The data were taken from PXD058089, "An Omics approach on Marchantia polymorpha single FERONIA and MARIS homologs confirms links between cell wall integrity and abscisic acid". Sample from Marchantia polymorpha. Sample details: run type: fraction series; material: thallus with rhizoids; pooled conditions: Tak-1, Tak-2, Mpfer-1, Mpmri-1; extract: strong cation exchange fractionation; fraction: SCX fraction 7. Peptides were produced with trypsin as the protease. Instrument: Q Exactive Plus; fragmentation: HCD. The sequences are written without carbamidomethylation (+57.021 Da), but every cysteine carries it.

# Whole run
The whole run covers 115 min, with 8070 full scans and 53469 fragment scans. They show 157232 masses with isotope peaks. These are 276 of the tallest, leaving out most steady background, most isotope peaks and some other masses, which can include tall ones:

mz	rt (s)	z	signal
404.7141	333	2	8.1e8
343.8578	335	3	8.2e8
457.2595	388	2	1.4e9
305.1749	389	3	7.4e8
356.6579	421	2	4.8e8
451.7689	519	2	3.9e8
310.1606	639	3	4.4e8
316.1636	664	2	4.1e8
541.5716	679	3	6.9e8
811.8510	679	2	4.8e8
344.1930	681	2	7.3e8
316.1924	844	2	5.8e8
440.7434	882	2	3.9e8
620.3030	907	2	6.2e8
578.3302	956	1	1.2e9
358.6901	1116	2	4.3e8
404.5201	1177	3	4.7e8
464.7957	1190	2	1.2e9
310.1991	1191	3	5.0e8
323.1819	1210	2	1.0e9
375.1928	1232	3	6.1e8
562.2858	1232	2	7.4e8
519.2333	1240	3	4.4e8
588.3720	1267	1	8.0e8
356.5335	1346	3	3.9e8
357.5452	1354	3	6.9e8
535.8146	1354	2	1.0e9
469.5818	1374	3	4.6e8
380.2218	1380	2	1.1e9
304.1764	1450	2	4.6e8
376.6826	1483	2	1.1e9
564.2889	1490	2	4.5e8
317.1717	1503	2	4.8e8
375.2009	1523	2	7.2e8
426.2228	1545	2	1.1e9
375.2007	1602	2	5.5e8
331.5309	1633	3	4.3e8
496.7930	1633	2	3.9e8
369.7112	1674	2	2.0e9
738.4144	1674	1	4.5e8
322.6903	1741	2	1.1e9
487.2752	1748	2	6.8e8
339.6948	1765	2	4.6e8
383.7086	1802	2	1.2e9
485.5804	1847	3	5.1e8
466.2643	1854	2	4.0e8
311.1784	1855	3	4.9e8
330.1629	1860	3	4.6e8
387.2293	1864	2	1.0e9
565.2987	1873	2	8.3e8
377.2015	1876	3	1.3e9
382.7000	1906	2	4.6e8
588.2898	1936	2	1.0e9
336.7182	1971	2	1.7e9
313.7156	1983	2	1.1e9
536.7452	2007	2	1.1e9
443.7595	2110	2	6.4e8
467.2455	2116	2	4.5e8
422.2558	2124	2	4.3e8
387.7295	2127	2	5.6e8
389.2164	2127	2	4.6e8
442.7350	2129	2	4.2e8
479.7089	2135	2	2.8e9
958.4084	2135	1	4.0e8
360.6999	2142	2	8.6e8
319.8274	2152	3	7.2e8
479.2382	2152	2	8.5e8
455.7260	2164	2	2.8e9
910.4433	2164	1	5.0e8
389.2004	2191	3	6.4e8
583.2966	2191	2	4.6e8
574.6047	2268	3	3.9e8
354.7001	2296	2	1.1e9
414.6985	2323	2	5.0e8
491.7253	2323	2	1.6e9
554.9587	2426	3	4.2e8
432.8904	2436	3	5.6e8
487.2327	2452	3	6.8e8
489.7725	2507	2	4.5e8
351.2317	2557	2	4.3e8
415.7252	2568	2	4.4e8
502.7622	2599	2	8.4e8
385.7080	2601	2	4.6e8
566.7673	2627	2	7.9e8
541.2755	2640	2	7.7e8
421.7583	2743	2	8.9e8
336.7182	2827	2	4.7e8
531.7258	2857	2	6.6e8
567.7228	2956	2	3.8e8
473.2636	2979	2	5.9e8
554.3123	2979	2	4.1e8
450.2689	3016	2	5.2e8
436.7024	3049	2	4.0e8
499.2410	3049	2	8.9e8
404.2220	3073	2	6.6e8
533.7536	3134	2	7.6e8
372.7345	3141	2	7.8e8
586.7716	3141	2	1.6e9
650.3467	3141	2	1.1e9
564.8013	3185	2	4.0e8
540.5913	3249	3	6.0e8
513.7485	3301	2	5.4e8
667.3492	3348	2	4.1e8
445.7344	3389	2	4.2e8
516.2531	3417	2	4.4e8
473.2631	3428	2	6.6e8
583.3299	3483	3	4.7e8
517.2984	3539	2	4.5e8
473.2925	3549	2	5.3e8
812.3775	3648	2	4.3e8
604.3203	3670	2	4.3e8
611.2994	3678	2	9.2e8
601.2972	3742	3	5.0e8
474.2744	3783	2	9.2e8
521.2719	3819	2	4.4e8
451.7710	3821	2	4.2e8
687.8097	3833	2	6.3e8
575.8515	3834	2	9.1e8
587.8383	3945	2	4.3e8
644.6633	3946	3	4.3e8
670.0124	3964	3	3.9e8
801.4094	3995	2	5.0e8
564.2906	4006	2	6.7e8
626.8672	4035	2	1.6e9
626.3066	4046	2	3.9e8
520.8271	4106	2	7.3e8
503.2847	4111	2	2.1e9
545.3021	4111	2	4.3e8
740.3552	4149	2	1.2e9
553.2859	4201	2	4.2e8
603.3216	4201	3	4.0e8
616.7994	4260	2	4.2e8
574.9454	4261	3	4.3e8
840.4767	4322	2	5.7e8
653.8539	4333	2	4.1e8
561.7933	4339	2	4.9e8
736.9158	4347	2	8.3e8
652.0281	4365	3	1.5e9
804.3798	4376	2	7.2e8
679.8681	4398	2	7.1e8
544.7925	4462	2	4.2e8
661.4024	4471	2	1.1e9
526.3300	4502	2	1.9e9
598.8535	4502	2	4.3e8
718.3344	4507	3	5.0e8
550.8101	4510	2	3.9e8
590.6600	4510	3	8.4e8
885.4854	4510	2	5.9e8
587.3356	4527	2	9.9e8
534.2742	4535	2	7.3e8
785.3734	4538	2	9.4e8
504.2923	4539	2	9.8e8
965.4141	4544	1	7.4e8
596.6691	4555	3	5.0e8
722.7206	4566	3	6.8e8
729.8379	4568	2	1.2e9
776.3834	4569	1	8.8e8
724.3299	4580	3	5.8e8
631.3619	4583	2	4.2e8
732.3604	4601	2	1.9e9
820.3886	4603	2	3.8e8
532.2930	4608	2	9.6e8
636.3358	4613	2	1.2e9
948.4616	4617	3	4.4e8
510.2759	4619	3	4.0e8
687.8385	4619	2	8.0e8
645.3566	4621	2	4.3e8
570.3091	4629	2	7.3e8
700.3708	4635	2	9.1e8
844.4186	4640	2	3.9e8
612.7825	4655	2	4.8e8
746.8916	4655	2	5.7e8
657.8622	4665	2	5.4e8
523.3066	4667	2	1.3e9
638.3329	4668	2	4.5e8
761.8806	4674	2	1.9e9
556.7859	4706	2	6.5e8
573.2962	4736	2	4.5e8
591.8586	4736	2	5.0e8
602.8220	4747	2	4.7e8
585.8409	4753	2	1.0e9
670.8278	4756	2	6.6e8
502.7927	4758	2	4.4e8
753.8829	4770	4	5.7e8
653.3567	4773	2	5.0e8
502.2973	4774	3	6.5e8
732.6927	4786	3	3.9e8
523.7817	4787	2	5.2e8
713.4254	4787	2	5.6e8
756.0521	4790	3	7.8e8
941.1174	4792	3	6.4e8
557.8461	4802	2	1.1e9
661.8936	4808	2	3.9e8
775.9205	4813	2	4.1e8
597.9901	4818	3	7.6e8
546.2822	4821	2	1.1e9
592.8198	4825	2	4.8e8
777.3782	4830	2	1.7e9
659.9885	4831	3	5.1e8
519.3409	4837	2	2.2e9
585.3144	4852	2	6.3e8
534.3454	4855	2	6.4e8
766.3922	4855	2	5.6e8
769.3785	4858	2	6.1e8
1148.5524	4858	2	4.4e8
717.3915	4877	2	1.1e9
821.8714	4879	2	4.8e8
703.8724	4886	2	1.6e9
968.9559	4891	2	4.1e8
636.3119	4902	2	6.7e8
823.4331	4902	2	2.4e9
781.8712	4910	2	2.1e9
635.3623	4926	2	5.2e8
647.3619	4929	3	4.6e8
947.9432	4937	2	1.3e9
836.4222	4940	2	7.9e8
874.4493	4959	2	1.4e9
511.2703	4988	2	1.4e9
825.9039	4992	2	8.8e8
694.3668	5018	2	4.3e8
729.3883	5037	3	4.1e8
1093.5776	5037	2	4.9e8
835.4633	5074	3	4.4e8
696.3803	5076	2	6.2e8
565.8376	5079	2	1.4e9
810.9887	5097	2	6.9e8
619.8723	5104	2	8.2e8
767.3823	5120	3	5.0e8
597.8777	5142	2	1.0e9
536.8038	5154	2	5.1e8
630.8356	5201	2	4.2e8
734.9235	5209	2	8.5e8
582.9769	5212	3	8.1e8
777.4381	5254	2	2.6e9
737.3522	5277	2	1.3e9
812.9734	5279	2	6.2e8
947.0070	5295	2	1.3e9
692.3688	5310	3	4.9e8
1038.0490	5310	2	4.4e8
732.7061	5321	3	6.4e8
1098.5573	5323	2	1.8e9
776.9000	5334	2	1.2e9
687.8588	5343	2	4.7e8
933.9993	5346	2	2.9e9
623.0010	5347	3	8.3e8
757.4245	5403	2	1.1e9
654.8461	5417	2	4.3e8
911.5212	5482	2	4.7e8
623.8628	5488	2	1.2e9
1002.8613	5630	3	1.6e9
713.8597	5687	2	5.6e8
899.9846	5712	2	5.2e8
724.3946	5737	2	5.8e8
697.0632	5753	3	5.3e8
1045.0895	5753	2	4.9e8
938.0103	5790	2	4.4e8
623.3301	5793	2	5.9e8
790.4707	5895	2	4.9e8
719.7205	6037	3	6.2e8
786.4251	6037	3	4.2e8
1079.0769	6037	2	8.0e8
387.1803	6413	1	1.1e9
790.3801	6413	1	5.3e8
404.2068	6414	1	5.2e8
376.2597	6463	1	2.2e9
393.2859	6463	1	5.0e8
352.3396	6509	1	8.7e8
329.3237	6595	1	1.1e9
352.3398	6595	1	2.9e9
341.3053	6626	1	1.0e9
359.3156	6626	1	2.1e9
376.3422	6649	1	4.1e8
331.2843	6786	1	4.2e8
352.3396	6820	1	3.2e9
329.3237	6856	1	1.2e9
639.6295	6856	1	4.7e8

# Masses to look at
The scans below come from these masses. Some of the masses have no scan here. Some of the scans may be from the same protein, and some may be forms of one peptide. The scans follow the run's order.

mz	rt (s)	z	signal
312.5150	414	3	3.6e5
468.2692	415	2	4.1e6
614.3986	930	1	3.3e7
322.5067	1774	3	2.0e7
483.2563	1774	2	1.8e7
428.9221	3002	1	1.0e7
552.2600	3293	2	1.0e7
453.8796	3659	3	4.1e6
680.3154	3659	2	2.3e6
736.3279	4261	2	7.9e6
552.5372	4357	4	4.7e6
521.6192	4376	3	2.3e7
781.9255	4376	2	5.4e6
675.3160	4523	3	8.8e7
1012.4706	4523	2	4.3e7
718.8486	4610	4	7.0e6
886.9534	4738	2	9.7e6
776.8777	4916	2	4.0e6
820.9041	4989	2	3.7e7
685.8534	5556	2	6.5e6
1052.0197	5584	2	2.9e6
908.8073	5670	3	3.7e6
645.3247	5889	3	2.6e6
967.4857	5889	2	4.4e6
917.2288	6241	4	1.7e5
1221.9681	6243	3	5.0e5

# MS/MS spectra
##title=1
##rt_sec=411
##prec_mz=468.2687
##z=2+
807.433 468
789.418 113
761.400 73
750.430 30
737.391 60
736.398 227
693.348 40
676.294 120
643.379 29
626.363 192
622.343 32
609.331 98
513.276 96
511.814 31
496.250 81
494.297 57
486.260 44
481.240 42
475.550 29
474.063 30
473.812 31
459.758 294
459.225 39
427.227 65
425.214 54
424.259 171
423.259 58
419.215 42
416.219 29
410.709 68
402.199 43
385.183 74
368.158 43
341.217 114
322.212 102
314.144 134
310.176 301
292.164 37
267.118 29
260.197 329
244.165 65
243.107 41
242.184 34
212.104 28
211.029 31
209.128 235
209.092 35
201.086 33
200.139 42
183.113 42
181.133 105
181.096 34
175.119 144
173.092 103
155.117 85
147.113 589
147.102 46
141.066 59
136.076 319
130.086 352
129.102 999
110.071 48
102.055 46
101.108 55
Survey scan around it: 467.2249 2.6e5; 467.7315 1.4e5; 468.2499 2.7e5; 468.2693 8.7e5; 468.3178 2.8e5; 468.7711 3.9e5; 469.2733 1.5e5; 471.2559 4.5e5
Annotated peaks: 101.108: a1; 129.102: y1-H2O; 130.086: y1-NH3; 136.076: imm Y; 147.113: y1; 183.113: b2-NH3; 200.139: b2; 243.107: int NQ; 292.164: y2-H2O; 310.176: y2; 314.144: int ANQ; 385.183: int ANQA; 423.259: y3; 425.214: b4-NH3; 427.227: int NQAL; 459.758: prec-NH3^2; 494.297: y4; 496.250: b5-NH3; 513.276: b5; 609.331: b6-NH3; 626.363: b6; 736.398: y6; 789.418: b7; 807.433: y7
Putative IDs:
#1 KANQALYK, probability 99%

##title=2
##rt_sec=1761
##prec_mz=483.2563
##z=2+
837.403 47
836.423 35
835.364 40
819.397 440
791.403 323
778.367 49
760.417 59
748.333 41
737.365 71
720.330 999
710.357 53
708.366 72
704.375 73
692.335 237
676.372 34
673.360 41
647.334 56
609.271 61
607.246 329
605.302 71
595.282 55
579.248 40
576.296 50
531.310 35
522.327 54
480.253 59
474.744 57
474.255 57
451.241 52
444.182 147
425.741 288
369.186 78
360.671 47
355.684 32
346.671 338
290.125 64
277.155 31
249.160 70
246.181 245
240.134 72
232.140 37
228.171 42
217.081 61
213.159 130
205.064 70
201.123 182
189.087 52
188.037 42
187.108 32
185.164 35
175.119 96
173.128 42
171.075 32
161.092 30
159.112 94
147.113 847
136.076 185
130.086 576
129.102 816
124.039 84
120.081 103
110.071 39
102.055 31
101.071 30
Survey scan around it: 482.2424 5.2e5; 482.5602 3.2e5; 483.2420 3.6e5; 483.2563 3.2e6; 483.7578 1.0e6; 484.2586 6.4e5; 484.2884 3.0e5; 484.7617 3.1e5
Annotated peaks: 129.102: y1-H2O; 130.086: y1-NH3; 136.076: imm Y; 147.113: y1; 185.164: int LV-CO; 213.159: int LV; 228.171: y2-H2O; 246.181: y2; 249.160: int YL-CO; 277.155: int YL; 360.671: b6^2; 425.741: y7^2; 444.182: b4; 474.255: prec-H2O^2; 474.744: prec-NH3^2; 522.327: y4; 579.248: a5; 607.246: b5; 692.335: a6; 720.330: b6; 791.403: a7; 819.397: b7
Putative IDs:
#1 DGRDYLVK, probability 98%

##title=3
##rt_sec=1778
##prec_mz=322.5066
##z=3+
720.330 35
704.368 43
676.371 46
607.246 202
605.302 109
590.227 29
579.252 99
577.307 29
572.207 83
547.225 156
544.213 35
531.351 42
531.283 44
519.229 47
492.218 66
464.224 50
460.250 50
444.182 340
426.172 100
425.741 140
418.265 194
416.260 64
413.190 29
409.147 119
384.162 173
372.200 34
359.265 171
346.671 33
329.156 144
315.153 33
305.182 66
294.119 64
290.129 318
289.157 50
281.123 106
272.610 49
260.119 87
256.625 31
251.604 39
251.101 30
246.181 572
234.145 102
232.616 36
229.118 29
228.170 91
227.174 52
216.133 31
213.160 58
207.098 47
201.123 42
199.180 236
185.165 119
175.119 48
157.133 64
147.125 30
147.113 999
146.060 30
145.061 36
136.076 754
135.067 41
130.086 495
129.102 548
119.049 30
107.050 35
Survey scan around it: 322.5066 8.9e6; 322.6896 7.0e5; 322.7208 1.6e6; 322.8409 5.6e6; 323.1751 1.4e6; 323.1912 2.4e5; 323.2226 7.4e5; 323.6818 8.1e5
Same neutral mass as scan 2, in a different charge state and at about the same time. The peaks in common include scan 2's b4, b5, b6, y1, y2 and y7^2.
Annotated peaks: 129.102: y1-H2O; 130.086: y1-NH3; 136.076: imm Y; 145.061: a2; 147.113: y1; 185.165: int LV-CO; 213.160: int LV; 228.170: y2-H2O; 246.181: y2; 329.156: b3; 359.265: y3; 425.741: y7^2; 426.172: b4-H2O; 444.182: b4; 492.218: int GRDY; 579.252: a5; 607.246: b5; 720.330: b6
Putative IDs:
#1 DGRDYLVK, probability 99%

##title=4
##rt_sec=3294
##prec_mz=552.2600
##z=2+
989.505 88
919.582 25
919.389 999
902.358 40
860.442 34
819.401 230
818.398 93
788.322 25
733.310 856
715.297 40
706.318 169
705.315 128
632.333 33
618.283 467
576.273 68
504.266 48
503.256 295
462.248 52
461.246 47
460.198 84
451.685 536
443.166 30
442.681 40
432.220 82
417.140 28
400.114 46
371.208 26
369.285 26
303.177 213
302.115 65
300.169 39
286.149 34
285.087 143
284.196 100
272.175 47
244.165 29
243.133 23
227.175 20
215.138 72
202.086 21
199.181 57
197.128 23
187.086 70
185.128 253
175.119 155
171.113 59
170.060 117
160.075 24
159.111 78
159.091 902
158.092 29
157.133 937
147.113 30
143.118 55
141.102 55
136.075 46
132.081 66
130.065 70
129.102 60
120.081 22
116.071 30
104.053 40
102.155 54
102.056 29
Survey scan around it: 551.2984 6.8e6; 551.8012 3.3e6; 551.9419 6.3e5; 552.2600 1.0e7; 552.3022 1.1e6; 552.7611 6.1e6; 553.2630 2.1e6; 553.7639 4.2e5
Annotated peaks: 102.056: imm E; 157.133: a2; 158.092: y1-NH3; 159.091: imm W; 175.119: y1; 185.128: b2; 272.175: int LW-CO; 286.149: y2-NH3; 300.169: int LW; 302.115: int WD; 303.177: y2; 371.208: b3; 417.140: int WDD; 432.220: y3; 451.685: y7-NH3^2; 460.198: y7^2; 503.256: y4; 618.283: y5; 715.297: y6-H2O; 733.310: y6; 902.358: y7-NH3; 919.389: y7
Putative IDs:
#1 ALWDDAEQR, probability 99%
Probable second peptide in the scan: LGIIEDATNR, charge 2, m/z 551.30; its peaks: 171.113: b2; 284.196: b3; 461.246: y4; 576.273: y5; 705.315: y6; 818.398: y7

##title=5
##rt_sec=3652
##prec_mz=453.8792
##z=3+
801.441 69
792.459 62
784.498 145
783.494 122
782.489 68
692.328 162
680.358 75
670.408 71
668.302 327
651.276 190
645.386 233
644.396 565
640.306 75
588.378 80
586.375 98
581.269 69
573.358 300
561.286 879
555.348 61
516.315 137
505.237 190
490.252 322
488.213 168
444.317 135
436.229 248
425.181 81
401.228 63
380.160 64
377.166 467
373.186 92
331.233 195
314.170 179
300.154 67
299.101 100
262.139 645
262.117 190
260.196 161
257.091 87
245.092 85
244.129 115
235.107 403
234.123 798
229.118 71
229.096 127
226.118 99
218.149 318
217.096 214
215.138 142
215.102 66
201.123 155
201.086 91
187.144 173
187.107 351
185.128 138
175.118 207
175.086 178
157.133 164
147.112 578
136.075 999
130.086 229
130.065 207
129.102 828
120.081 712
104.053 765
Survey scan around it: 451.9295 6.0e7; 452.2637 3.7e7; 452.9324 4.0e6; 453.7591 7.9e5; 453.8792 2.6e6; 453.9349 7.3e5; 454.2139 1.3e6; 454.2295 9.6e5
Annotated peaks: 104.053: imm M; 120.081: imm F; 129.102: y1-H2O; 130.086: y1-NH3; 136.075: imm Y; 147.112: y1; 157.133: int AL-CO; 185.128: int AL; 201.123: int LD-CO; 226.118: b2-H2O; 229.118: int LD; 234.123: int FN-CO; 244.129: b2; 262.117: int FN; 262.139: y2; 300.154: int ALD; 373.186: b3-H2O; 377.166: y3; 425.181: int FNY; 488.213: b4-NH3; 490.252: y4; 505.237: b4; 561.286: y5; 640.306: a5; 651.276: b5-NH3; 668.302: b5; 692.328: y6
Putative IDs:
#1 DKFNYMALDDK, probability 99%

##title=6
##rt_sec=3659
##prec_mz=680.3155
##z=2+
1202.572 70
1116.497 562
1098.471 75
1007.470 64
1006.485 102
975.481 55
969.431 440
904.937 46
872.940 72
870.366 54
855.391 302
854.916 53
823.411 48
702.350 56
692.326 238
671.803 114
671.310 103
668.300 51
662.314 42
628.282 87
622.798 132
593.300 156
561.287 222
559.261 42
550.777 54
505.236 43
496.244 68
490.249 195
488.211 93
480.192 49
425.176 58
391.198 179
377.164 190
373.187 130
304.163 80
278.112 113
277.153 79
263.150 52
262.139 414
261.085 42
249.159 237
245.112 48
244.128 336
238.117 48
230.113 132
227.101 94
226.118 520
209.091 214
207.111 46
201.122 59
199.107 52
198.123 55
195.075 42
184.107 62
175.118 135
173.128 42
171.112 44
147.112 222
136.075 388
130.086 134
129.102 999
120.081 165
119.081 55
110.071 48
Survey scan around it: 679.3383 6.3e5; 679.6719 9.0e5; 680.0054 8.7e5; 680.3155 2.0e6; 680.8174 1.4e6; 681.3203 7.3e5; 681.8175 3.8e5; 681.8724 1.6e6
Same neutral mass as scan 5, in a different charge state and at about the same time. The peaks in common include scan 5's b4, b5, y1, y2, y3, y4, y5 and y6.
Annotated peaks: 120.081: imm F; 129.102: y1-H2O; 130.086: y1-NH3; 136.075: imm Y; 147.112: y1; 226.118: b2-H2O; 227.101: b2-NH3; 244.128: b2; 245.112: y2-NH3; 262.139: y2; 278.112: int NY; 373.187: b3-H2O; 377.164: y3; 391.198: b3; 480.192: int NYMA; 488.211: b4-NH3; 490.249: y4; 505.236: b4; 561.287: y5; 622.798: y10^2; 668.300: b5; 671.310: prec-H2O^2; 671.803: prec-NH3^2; 692.326: y6; 855.391: y7; 870.366: b7; 969.431: y8; 1116.497: y9
Putative IDs:
#1 DKFNYMALDDK, probability 99%

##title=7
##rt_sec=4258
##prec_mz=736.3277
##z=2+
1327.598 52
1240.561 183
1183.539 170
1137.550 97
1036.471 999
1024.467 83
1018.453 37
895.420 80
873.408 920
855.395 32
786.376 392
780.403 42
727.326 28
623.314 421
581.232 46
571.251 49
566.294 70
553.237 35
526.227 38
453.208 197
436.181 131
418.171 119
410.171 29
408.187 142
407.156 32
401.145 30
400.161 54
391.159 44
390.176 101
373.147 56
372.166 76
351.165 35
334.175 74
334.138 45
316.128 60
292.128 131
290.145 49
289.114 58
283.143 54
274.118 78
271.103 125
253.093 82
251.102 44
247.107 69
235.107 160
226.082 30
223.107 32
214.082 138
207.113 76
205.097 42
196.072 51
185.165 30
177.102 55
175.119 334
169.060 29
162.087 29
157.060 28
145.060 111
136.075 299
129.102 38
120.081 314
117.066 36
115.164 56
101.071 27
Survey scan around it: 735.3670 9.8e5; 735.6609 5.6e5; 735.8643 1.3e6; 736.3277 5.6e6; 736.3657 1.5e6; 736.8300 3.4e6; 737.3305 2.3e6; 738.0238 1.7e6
Annotated peaks: 117.066: a2; 120.081: imm F; 136.075: imm Y; 145.060: b2; 175.119: y1; 177.102: int GF-CO; 205.097: int GF; 214.082: b3-H2O; 223.107: int YS-CO; 251.102: int YS; 271.103: b4-H2O; 274.118: int SGF-H2O; 289.114: b4; 290.145: y2; 292.128: int SGF; 408.187: a5; 418.171: b5-H2O; 436.181: b5; 453.208: y3; 566.294: y4; 581.232: b6-H2O; 623.314: y5; 727.326: prec-H2O^2; 786.376: y6; 855.395: y7-H2O; 873.408: y7; 1018.453: y8-H2O; 1036.471: y8; 1183.539: y9; 1240.561: y10; 1327.598: y11
Putative IDs:
#1 GSSGFYSYGIYDR, probability 99%
Probable second peptide in the scan: AYVLEDSYNQLR, charge 2, m/z 735.86; its peaks: 235.107: b2; 334.175: b3; 780.403: y6; 895.420: y7; 1024.467: y8; 1137.550: y9

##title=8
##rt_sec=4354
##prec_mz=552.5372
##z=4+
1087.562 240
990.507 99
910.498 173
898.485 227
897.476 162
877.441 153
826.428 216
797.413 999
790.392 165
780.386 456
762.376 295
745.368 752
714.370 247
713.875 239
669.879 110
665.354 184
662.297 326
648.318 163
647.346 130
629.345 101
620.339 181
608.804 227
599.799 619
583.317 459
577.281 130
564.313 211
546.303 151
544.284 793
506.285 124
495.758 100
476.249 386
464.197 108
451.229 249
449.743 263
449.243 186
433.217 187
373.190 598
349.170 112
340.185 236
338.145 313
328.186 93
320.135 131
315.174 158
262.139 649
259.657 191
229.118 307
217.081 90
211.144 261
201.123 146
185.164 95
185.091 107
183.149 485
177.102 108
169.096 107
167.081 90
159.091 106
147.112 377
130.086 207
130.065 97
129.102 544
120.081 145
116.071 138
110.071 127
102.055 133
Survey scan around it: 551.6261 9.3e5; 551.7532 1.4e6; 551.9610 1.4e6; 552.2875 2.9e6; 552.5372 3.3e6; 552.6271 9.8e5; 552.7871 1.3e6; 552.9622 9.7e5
Annotated peaks: 102.055: a1; 110.071: imm H; 129.102: y1-H2O; 130.086: y1-NH3; 147.112: y1; 167.081: int PS-H2O; 183.149: int PI-CO; 185.091: int PS; 201.123: int SL; 211.144: int PI; 217.081: int TD; 229.118: int EV; 262.139: y2; 320.135: b3-H2O; 338.145: b3; 340.185: int PIE; 433.217: b4-H2O; 451.229: b4; 476.249: y13^3; 544.284: y10^2; 546.303: b5-H2O; 564.313: b5; 647.346: b6-H2O; 662.297: y6; 665.354: b6; 713.875: y13^2; 762.376: b7-H2O; 780.386: b7; 790.392: y7; 877.441: b8; 1087.562: y10
Putative IDs:
#1 EAHLLTDPIEPSLKGEVDDK isolated at M+1, probability 99%

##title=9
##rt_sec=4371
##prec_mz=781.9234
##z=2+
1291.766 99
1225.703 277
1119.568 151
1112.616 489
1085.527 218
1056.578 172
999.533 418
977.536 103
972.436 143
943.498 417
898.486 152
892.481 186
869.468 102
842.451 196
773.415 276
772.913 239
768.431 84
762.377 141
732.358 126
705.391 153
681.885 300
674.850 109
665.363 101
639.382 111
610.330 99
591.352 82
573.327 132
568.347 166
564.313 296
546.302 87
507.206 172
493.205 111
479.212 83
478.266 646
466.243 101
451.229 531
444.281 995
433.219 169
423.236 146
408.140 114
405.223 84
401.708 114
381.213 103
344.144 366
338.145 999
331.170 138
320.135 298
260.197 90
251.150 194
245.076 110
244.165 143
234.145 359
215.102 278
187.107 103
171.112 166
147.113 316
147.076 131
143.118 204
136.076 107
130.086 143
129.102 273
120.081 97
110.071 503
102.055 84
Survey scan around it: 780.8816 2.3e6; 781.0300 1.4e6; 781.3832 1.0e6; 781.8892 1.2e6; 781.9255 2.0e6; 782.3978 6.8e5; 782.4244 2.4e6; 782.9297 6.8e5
Annotated peaks: 102.055: a1; 110.071: imm H; 129.102: y1-H2O; 130.086: y1-NH3; 147.113: y1; 251.150: int HL; 260.197: y2; 320.135: b3-H2O; 338.145: b3; 423.236: a4; 433.219: b4-H2O; 444.281: y4; 451.229: b4; 546.302: b5-H2O; 564.313: b5; 573.327: y5; 665.363: b6; 681.885: y12^2; 762.377: b7-H2O; 772.913: prec-H2O^2; 773.415: prec-NH3^2; 898.486: y8; 999.533: y9; 1112.616: y10; 1119.568: b10; 1225.703: y11
Putative IDs:
#1 EAHLLTDPIEPSLK, probability 99%
Probable second peptide in the scan: VDEYITHNLPFSK, charge 2, m/z 781.90; its peaks: 215.102: b2; 234.145: y2; 344.144: b3; 381.213: y3; 478.266: y4; 507.206: b4; 591.352: y5; 705.391: y6; 842.451: y7; 943.498: y8; 972.436: b8; 1056.578: y9; 1085.527: b9

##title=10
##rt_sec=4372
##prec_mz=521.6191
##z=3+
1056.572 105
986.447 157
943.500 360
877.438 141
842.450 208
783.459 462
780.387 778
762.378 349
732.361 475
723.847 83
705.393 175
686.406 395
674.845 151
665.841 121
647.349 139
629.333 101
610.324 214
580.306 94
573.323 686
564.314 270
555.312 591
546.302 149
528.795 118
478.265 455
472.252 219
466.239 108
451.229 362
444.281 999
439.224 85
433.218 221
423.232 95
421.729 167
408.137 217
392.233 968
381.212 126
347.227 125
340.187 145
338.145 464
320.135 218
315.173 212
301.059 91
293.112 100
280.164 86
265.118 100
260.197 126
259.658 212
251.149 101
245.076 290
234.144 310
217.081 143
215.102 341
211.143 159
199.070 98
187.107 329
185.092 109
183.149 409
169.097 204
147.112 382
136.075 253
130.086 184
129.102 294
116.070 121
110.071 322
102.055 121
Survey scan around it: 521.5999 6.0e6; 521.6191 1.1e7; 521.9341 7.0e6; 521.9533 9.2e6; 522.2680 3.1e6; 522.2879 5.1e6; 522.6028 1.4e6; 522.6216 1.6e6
Same neutral mass as scan 9, in a different charge state and at about the same time. The peaks in common include scan 9's b3, b4, b5, y1, y2, y4 and y5.
Annotated peaks: 102.055: a1; 110.071: imm H; 129.102: y1-H2O; 130.086: y1-NH3; 147.112: y1; 183.149: int PI-CO; 185.092: int PS; 199.070: int TD-H2O; 211.143: int PI; 217.081: int TD; 251.149: int HL; 260.197: y2; 320.135: b3-H2O; 338.145: b3; 340.187: int PIE; 347.227: y3; 392.233: y7^2; 423.232: a4; 433.218: b4-H2O; 439.224: b8^2; 444.281: y4; 451.229: b4; 546.302: b5-H2O; 555.312: y5-H2O; 564.314: b5; 573.323: y5; 647.349: b6-H2O; 686.406: y6; 762.378: b7-H2O; 780.387: b7; 783.459: y7; 877.438: b8
Putative IDs:
#1 EAHLLTDPIEPSLK, probability 99%
Probable second peptide in the scan: VDEYITHNLPFSK, charge 3, m/z 521.60; its peaks: 215.102: b2; 234.144: y2; 381.212: y3; 478.265: y4; 705.393: y6; 842.450: y7; 943.500: y8

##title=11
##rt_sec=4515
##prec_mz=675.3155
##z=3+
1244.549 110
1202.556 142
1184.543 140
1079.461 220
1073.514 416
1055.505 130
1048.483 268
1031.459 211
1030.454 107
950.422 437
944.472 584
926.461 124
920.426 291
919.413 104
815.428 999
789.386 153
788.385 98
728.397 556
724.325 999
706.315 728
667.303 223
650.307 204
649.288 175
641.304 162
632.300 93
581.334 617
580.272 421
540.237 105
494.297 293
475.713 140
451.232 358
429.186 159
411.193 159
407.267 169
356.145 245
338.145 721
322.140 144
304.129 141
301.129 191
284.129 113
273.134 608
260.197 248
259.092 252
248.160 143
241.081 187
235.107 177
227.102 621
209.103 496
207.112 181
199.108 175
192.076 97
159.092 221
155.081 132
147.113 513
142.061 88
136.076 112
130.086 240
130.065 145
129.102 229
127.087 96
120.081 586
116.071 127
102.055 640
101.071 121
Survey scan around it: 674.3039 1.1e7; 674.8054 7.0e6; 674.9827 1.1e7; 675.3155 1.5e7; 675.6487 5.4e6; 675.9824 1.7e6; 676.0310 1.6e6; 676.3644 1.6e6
Annotated peaks: 102.055: imm E; 120.081: imm F; 127.087: int GP-CO; 129.102: y1-H2O; 130.086: y1-NH3; 147.113: y1; 155.081: int GP; 199.108: int PE-CO; 207.112: int SF-CO; 209.103: b2; 227.102: int PE; 235.107: int SF; 241.081: int EE-H2O; 259.092: int EE; 260.197: y2; 304.129: int SFS-H2O; 322.140: int SFS; 338.145: b3; 356.145: int PEE; 407.267: y3; 411.193: b8^2; 451.232: b4; 475.713: b9^2; 494.297: y4; 540.237: b10^2; 580.272: b5; 581.334: y5; 641.304: y11-H2O^2; 649.288: b6-H2O; 650.307: y11^2; 667.303: b6; 706.315: b7-H2O; 724.325: b7; 728.397: y6; 815.428: y7; 926.461: y8-H2O; 944.472: y8; 950.422: b9; 1055.505: y9-H2O; 1073.514: y9; 1079.461: b10; 1184.543: y10-H2O; 1202.556: y10
Putative IDs:
#1 AHEIESGPEEESFSSFIK isolated at M+1, probability 99%

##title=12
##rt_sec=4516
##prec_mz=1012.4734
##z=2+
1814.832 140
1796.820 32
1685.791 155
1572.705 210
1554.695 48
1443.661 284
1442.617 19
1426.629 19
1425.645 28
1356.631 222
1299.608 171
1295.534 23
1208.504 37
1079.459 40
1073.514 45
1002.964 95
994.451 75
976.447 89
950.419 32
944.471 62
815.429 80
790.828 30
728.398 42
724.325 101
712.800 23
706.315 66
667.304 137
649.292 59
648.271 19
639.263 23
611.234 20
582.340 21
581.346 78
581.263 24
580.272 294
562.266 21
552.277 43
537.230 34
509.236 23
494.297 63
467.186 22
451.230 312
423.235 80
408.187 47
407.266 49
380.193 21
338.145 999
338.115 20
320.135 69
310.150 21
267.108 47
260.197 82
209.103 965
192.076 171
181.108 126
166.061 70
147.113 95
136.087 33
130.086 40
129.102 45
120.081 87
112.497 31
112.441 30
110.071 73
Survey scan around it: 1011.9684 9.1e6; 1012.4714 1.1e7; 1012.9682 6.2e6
Annotated peaks: 110.071: imm H; 120.081: imm F; 129.102: y1-H2O; 130.086: y1-NH3; 147.113: y1; 181.108: a2; 209.103: b2; 260.197: y2; 267.108: int HE; 310.150: a3; 320.135: b3-H2O; 338.145: b3; 380.193: int HEI; 407.266: y3; 423.235: a4; 451.230: b4; 494.297: y4; 509.236: int HEIE; 552.277: a5; 562.266: b5-H2O; 580.272: b5; 639.263: b12-H2O^2; 648.271: b12^2; 649.292: b6-H2O; 667.304: b6; 706.315: b7-H2O; 712.800: b13-H2O^2; 724.325: b7; 728.398: y6; 815.429: y7; 944.471: y8; 950.419: b9; 976.447: y17^2; 1002.964: prec-H2O^2; 1073.514: y9; 1079.459: b10; 1208.504: b11; 1295.534: b12; 1299.608: y11; 1356.631: y12; 1425.645: y13-H2O; 1426.629: y13-NH3; 1442.617: b13; 1443.661: y13; 1554.695: y14-H2O; 1572.705: y14; 1685.791: y15; 1796.820: y16-H2O; 1814.832: y16
Putative IDs:
#1 AHEIESGPEEESFSSFIK isolated at M+1, probability 99%

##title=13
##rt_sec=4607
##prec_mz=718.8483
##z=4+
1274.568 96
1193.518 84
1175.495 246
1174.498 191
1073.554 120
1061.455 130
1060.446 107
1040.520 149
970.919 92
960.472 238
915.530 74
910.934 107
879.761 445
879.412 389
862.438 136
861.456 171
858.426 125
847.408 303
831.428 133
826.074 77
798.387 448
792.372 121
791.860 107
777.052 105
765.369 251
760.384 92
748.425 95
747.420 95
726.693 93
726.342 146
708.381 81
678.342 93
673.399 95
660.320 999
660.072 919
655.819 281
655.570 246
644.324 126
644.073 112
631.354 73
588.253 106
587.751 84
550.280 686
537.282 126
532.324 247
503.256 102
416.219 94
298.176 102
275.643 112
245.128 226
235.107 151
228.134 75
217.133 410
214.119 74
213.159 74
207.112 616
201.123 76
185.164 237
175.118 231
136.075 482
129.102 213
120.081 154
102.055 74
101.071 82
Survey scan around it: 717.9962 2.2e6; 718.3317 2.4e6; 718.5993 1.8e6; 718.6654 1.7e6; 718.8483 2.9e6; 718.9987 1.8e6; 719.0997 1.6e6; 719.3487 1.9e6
Annotated peaks: 101.071: imm Q; 102.055: imm E; 120.081: imm F; 136.075: imm Y; 175.118: y1; 207.112: a2; 235.107: b2; 416.219: y7^2; 503.256: y4; 537.282: y9^2; 631.354: y5; 660.072: y22^4; 660.320: y22^4 isotope; 708.381: y12^2; 798.387: y20^3; 831.428: y7; 847.408: y21^3; 879.761: y22^3; 910.934: y15^2; 960.472: y8; 1073.554: y9
Putative IDs:
#1 AYPFTDEKVEEM[Oxidation]TQILEAEKEAQR isolated at M+1, probability 98%

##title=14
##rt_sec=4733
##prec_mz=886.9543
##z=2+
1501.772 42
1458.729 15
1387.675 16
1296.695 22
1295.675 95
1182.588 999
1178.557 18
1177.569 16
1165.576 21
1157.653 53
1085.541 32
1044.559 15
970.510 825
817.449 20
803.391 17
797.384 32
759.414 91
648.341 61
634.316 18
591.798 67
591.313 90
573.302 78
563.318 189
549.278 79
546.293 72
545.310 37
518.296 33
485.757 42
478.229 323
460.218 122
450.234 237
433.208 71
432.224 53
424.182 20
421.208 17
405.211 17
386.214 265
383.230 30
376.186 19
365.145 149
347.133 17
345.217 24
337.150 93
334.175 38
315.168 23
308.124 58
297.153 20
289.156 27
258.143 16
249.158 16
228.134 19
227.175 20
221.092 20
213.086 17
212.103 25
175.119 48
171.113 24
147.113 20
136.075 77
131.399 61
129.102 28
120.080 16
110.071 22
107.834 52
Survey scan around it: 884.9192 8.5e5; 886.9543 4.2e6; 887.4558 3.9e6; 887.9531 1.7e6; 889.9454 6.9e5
Annotated peaks: 136.075: imm Y; 171.113: b2; 175.119: y1; 212.103: int PN; 213.086: int PD; 221.092: int GY; 258.143: b3; 297.153: b4-H2O; 308.124: int SGY; 315.168: b4; 334.175: int GYI; 365.145: int GSGY; 386.214: y3; 421.208: int SGYI; 424.182: int PDPN; 450.234: a5; 460.218: b5-H2O; 478.229: b5; 485.757: y8^2; 549.278: y4; 563.318: a6; 573.302: b6-H2O; 591.313: b6; 591.798: y10^2; 634.316: int PDPNPL; 648.341: y11^2; 759.414: y6; 803.391: b8; 970.510: y8; 1085.541: y9; 1182.588: y10; 1295.675: y11; 1387.675: b13; 1458.729: y12
Putative IDs:
#1 IGSGYIPDPNPLYPNR, probability 99%

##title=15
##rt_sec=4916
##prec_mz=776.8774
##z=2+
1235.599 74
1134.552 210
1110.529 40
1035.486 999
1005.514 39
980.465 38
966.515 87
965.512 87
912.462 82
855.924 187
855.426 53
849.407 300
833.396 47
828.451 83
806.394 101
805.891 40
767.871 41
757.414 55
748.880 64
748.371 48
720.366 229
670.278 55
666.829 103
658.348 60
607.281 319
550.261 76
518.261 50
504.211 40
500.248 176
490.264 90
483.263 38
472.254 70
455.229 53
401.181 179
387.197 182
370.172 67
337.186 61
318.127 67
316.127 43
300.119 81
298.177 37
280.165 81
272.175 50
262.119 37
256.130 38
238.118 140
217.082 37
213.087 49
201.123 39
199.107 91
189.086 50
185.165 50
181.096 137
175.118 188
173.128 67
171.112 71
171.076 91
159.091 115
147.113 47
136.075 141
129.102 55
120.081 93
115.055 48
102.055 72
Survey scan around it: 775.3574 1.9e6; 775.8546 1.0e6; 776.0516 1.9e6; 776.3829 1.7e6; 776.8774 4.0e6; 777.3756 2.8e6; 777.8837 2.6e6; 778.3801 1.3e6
Annotated peaks: 102.055: imm E; 136.075: imm Y; 159.091: imm W; 171.112: int IG; 173.128: int TV-CO; 175.118: y1; 181.096: int PT-H2O; 199.107: int PT; 201.123: int TV; 213.087: int PD; 238.118: int GPT-H2O; 256.130: int GPT; 280.165: int PTV-H2O; 298.177: int PTV; 316.127: int WE; 370.172: y3-NH3; 387.197: y3; 401.181: b4-H2O; 490.264: a5; 500.248: b5-H2O; 518.261: b5; 550.261: y4; 607.281: y5; 666.829: y11^2; 720.366: y6; 767.871: prec-H2O^2; 849.407: y7; 1035.486: y8; 1134.552: y9; 1235.599: y10
Putative IDs:
#1 YGPTVWEIGYPDR, probability 99%

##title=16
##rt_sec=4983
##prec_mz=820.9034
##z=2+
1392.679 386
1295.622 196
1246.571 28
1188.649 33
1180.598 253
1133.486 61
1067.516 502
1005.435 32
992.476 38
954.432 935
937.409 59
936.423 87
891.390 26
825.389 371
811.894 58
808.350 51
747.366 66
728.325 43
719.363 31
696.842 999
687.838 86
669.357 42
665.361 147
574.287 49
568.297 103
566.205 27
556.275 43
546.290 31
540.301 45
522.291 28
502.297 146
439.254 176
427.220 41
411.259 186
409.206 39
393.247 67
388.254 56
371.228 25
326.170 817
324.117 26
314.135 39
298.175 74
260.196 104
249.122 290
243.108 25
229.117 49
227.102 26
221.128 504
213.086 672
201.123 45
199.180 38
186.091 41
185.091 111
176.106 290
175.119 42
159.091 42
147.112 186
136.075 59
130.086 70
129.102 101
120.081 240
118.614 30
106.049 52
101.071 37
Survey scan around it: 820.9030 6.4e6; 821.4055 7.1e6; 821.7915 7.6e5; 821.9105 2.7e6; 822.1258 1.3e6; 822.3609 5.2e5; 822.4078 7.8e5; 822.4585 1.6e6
Annotated peaks: 101.071: imm Q; 120.081: imm F; 129.102: y1-H2O; 130.086: y1-NH3; 136.075: imm Y; 147.112: y1; 185.091: int PD-CO; 201.123: int DL-CO; 213.086: int PD; 221.128: a2; 229.117: int DL; 243.108: int NQ; 249.122: b2; 260.196: y2; 314.135: int TPD; 326.170: int PDL; 371.228: y3-NH3; 388.254: y3; 427.220: int TPDL; 439.254: int PDLI; 502.297: y4; 546.290: a5; 556.275: b5-H2O; 568.297: int PDLIE; 574.287: b5; 665.361: y5; 669.357: b6-H2O; 687.838: y11-H2O^2; 696.842: y11^2; 728.325: int PDLIEC; 747.366: y12^2; 811.894: prec-H2O^2; 825.389: y6; 936.423: y7-H2O; 937.409: y7-NH3; 954.432: y7; 1067.516: y8; 1180.598: y9; 1295.622: y10; 1392.679: y11
Putative IDs:
#1 FTPDLIECYNQLK, probability 99%

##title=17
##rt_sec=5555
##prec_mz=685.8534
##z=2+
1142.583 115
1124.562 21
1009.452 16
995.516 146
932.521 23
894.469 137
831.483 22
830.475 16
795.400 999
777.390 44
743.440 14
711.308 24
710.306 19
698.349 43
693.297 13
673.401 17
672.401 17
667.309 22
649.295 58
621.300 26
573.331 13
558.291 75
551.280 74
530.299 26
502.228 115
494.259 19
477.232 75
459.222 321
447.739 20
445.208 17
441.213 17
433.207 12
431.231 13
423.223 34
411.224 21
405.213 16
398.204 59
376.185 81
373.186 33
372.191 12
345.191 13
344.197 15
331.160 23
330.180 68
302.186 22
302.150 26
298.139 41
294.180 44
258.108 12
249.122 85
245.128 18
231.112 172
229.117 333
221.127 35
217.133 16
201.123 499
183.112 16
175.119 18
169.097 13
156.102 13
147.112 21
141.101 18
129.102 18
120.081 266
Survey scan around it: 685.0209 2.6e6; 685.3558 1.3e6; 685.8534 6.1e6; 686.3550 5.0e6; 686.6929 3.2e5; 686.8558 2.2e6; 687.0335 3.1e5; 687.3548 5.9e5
Annotated peaks: 120.081: imm F; 129.102: y1-H2O; 147.112: y1; 201.123: a2; 217.133: int PF-CO; 221.127: int FT-CO; 229.117: b2; 231.112: int FT-H2O; 245.128: int PF; 249.122: int FT; 258.108: int GAE; 294.180: y2; 302.150: int PFG; 344.197: int VPF; 373.186: int PFGA; 376.185: b3; 398.204: y7^2; 405.213: y3-H2O; 423.223: y3; 447.739: y8^2; 459.222: b4-H2O; 477.232: b4; 494.259: y4; 502.228: int PFGAE; 551.280: y5; 558.291: b5-H2O; 649.295: int PFGAEF; 698.349: y6; 777.390: y7-H2O; 795.400: y7; 894.469: y8; 995.516: y9; 1142.583: y10
Putative IDs:
#1 DIFTVPFGAEFK, probability 99%
Probable second peptide in the scan: EHGADTVPAEITSAVADVLR, charge 3, m/z 684.35; its peaks: 175.119: y1; 573.331: y5; 672.401: y6; 710.306: b7; 743.440: y7; 830.475: y8

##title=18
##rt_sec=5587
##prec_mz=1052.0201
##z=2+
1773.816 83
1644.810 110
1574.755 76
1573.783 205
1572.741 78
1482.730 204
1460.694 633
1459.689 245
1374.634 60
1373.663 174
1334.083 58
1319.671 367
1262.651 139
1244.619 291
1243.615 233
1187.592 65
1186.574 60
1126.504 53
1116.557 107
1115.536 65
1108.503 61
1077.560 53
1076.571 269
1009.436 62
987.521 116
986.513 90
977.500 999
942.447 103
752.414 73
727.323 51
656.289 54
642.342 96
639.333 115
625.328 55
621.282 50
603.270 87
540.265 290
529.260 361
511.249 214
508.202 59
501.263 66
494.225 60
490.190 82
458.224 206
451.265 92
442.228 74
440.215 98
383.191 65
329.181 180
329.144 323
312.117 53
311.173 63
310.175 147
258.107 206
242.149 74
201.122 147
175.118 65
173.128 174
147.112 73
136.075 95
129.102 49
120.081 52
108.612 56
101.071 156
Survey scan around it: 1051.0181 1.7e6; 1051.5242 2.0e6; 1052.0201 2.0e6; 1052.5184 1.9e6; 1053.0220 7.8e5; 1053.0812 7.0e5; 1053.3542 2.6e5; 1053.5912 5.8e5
Annotated peaks: 101.071: a2; 136.075: imm Y; 175.118: y1; 451.265: y3; 490.190: b5-H2O; 508.202: b5; 603.270: b6-H2O; 621.282: b6; 977.500: y9; 1009.436: b9-H2O; 1076.571: y10; 1108.503: b10-H2O; 1126.504: b10; 1262.651: y11; 1319.671: y12; 1482.730: y13
Putative IDs:
#1 AGTYDLYGWVPGTVGDYIR, probability 90%

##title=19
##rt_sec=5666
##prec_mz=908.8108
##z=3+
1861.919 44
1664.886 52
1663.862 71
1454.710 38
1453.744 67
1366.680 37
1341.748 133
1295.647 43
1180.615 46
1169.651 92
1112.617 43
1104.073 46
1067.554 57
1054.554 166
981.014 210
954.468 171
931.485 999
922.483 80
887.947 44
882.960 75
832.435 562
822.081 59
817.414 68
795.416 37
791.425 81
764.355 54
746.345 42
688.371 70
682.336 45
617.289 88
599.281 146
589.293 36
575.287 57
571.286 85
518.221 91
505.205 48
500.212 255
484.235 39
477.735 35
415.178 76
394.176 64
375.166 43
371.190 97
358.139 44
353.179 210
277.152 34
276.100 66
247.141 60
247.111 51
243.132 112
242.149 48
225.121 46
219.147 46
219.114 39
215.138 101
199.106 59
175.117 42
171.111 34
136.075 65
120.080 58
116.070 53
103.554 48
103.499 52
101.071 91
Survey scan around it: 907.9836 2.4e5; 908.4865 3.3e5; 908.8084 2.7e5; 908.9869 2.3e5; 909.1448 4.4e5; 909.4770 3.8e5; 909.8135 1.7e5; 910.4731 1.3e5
Annotated peaks: 101.071: imm Q; 120.080: imm F; 171.111: int PT-CO; 175.117: y1; 199.106: int PT; 215.138: a2; 219.114: int M[Oxidation]V-CO; 219.147: int VF-CO; 225.121: b2-H2O; 242.149: int LQ; 243.132: b2; 247.111: int M[Oxidation]V; 247.141: int VF; 276.100: int QM[Oxidation]; 353.179: b3-H2O; 371.190: b3; 375.166: int QM[Oxidation]V; 394.176: int M[Oxidation]VF; 477.735: y8^2; 484.235: int PLSAD; 500.212: b4-H2O; 518.221: b4; 575.287: y5; 589.293: a5; 599.281: b5-H2O; 617.289: b5; 688.371: y6; 746.345: b6-H2O; 764.355: b6; 817.414: y7; 832.435: y15^2; 882.960: y16^2; 922.483: y17-H2O^2; 931.485: y17^2; 954.468: y8; 981.014: y18^2; 1054.554: y19^2; 1067.554: y9; 1104.073: y20^2; 1180.615: y10; 1295.647: y11; 1366.680: y12; 1453.744: y13; 1663.862: y15
Putative IDs:
#1 ELQM[Oxidation]VFVPTPLSADLIHELQASNR, probability 90%

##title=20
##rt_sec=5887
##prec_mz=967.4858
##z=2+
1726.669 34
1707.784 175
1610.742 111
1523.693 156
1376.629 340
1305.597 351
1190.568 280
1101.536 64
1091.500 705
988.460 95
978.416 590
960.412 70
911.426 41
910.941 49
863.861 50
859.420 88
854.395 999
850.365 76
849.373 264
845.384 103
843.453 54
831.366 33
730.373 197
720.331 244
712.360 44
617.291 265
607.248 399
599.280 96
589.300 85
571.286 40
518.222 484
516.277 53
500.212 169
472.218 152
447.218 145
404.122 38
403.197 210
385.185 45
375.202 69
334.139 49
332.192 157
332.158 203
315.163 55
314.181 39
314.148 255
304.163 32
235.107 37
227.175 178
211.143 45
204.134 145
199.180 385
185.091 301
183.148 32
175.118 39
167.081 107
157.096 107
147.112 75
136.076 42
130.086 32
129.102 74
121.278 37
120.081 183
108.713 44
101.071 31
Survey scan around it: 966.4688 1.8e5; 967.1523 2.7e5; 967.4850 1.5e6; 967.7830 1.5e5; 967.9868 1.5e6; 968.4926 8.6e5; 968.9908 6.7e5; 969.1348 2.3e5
Annotated peaks: 101.071: imm Q; 120.081: imm F; 129.102: y1-H2O; 130.086: y1-NH3; 147.112: y1; 157.096: int PS-CO; 167.081: int PS-H2O; 183.148: int LP-CO; 185.091: int PS; 199.180: a2; 204.134: y2; 211.143: int LP; 227.175: b2; 235.107: int SF; 314.148: int PSF-H2O; 314.181: y3-H2O; 315.163: y3-NH3; 332.158: int PSF; 332.192: y3; 334.139: int FAD; 403.197: int PSFA; 404.122: int CDQ; 447.218: y4; 518.222: int PSFAD; 607.248: y5; 617.291: int PSFADV; 720.331: y6; 831.366: y7-H2O; 843.453: b8; 845.384: y15-H2O^2; 849.373: y7; 854.395: y15^2; 910.941: y16^2; 960.412: y8-H2O; 978.416: y8; 1091.500: y9; 1190.568: y10; 1305.597: y11; 1376.629: y12; 1523.693: y13; 1610.742: y14; 1707.784: y15
Putative IDs:
#1 LLPSFADVIEEICDQGK, probability 99%

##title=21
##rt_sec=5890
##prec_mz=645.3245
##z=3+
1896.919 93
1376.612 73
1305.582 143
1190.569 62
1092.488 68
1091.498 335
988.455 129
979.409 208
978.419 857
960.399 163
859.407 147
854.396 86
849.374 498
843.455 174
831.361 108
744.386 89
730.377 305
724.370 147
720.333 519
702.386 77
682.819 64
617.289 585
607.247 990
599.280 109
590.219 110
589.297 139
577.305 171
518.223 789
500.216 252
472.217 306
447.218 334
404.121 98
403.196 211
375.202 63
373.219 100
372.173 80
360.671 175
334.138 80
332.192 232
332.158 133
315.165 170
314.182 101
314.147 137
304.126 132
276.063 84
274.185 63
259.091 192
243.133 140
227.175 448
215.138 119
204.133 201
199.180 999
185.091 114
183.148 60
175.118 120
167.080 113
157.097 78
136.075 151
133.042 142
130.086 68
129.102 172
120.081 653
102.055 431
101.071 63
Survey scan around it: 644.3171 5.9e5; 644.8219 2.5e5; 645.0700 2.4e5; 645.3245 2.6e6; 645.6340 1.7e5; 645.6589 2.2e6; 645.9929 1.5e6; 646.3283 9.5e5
Same neutral mass as scan 20, at another charge and at about the same time. Recurring here: that scan's y5, y6, y7, y8, y9, y10, y11 and y15^2.
Annotated peaks: 101.071: imm Q; 102.055: imm E; 120.081: imm F; 129.102: y1-H2O; 130.086: y1-NH3; 133.042: imm C(cam); 157.097: int PS-CO; 167.080: int PS-H2O; 185.091: int PS; 199.180: a2; 204.133: y2; 215.138: int IE-CO; 227.175: b2; 243.133: int IE; 259.091: int EE; 276.063: int CD; 304.126: y5^2; 314.147: int PSF-H2O; 314.182: y3-H2O; 315.165: y3-NH3; 332.158: int PSF; 332.192: y3; 334.138: int FAD; 360.671: y6^2; 372.173: int IEE; 403.196: int PSFA; 404.121: int CDQ; 447.218: y4; 518.223: int PSFAD; 590.219: y5-NH3; 607.247: y5; 617.289: int PSFADV; 720.333: y6; 744.386: b7; 831.361: y7-H2O; 843.455: b8; 849.374: y7; 854.396: y15^2; 960.399: y8-H2O; 978.419: y8; 1091.498: y9; 1190.569: y10; 1305.582: y11
Putative IDs:
#1 LLPSFADVIEEICDQGK, probability 99%

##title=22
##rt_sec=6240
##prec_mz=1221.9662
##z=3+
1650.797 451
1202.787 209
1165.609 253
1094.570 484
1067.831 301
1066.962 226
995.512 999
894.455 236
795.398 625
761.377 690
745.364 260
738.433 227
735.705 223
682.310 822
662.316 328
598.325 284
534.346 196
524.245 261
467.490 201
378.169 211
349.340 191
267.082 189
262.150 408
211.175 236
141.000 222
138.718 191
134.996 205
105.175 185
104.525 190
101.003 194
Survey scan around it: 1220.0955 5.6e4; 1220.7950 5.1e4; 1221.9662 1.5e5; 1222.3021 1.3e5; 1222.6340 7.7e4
Annotated peaks: 262.150: y2; 378.169: b3; 524.245: y4; 662.316: b6; 682.310: y6; 761.377: b7; 795.398: y7; 894.455: y8; 995.512: y9; 1094.570: y10; 1165.609: y11
Putative IDs:
#1 VYDVQGVPSLVILDSDAQIIQEDAVTVISAFDSR isolated at M+1, probability 90%

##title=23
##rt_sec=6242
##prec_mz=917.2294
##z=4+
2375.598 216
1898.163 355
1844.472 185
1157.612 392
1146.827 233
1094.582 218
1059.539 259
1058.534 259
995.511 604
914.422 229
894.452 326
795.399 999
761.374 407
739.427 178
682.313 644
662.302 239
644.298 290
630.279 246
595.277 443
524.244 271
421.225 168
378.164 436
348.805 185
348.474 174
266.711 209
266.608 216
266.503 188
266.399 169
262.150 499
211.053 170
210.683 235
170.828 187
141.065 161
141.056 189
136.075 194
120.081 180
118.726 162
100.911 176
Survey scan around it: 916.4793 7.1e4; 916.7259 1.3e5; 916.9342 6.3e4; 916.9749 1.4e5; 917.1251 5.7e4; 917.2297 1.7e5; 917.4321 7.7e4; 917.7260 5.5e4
Annotated peaks: 120.081: imm F; 136.075: imm Y; 262.150: y2; 378.164: b3; 524.244: y4; 595.277: y5; 644.298: b6-H2O; 662.302: b6; 682.313: y6; 761.374: b7; 795.399: y7; 894.452: y8; 995.511: y9; 1058.534: b10; 1059.539: b10 isotope; 1094.582: y10; 1157.612: b11
Putative IDs:
#1 VYDVQGVPSLVILDSDAQIIQEDAVTVISAFDSR isolated at M+3, probability 90%

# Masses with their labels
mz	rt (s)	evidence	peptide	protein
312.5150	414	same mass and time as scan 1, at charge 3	KANQALYK	protein-disulfide reductase (A0AAF6B2V3)
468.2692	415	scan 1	KANQALYK	protein-disulfide reductase (A0AAF6B2V3)
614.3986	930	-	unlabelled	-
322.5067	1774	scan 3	DGRDYLVK	protein-disulfide reductase (A0AAF6B2V3)
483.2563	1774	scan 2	DGRDYLVK	protein-disulfide reductase (A0AAF6B2V3)
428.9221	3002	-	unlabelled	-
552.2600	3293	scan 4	ALWDDAEQR	rhamnogalacturonan endolyase (A0A176VQJ8)
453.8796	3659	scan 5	DKFNYMALDDK	rhamnogalacturonan endolyase (A0A176VQJ8)
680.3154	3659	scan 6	DKFNYMALDDK	rhamnogalacturonan endolyase (A0A176VQJ8)
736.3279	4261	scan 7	GSSGFYSYGIYDR	rhamnogalacturonan endolyase (A0A176VQJ8)
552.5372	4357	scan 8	EAHLLTDPIEPSLKGEVDDK isolated at M+1	rhamnogalacturonan endolyase (A0A176VQJ8)
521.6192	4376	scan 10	EAHLLTDPIEPSLK	rhamnogalacturonan endolyase (A0A176VQJ8)
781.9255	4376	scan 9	EAHLLTDPIEPSLK	rhamnogalacturonan endolyase (A0A176VQJ8)
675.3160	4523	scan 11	AHEIESGPEEESFSSFIK isolated at M+1	protein-disulfide reductase (A0AAF6B2V3)
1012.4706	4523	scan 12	AHEIESGPEEESFSSFIK isolated at M+1	protein-disulfide reductase (A0AAF6B2V3)
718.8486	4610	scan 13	AYPFTDEKVEEM[Oxidation]TQILEAEKEAQR isolated at M+1	protein-disulfide reductase (A0AAF6B2V3)
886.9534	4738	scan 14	IGSGYIPDPNPLYPNR	rhamnogalacturonan endolyase (A0A176VQJ8)
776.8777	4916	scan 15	YGPTVWEIGYPDR	rhamnogalacturonan endolyase (A0A176VQJ8)
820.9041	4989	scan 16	FTPDLIECYNQLK	protein-disulfide reductase (A0AAF6B2V3)
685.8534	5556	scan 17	DIFTVPFGAEFK	rhamnogalacturonan endolyase (A0A176VQJ8)
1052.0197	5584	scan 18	AGTYDLYGWVPGTVGDYIR	rhamnogalacturonan endolyase (A0A176VQJ8)
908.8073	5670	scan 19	ELQM[Oxidation]VFVPTPLSADLIHELQASNR	protein-disulfide reductase (A0AAF6B2V3)
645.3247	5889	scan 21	LLPSFADVIEEICDQGK	protein-disulfide reductase (A0AAF6B2V3)
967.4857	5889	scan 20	LLPSFADVIEEICDQGK	protein-disulfide reductase (A0AAF6B2V3)
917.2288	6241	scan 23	VYDVQGVPSLVILDSDAQIIQEDAVTVISAFDSR isolated at M+3	protein-disulfide reductase (A0AAF6B2V3)
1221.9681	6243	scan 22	VYDVQGVPSLVILDSDAQIIQEDAVTVISAFDSR isolated at M+1	protein-disulfide reductase (A0AAF6B2V3)

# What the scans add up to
- Scans 1, 2, 3, 11, 12, 13, 16, 19, 20, 21, 22 and 23: 8 peptides of protein-disulfide reductase (Mp_3g20240, A0AAF6B2V3). These scans cover residues 60-118, 207-214, 244-256 and 294-359 of its 632 residues.
- Scans 4, 5, 6, 7, 8, 9, 10, 14, 15, 17 and 18: 9 peptides of rhamnogalacturonan endolyase (AXG93_731s1150, A0A176VQJ8). These scans cover residues 70-81, 120-132, 153-163, 186-205, 302-310, 398-416 and 441-469 of its 636 residues.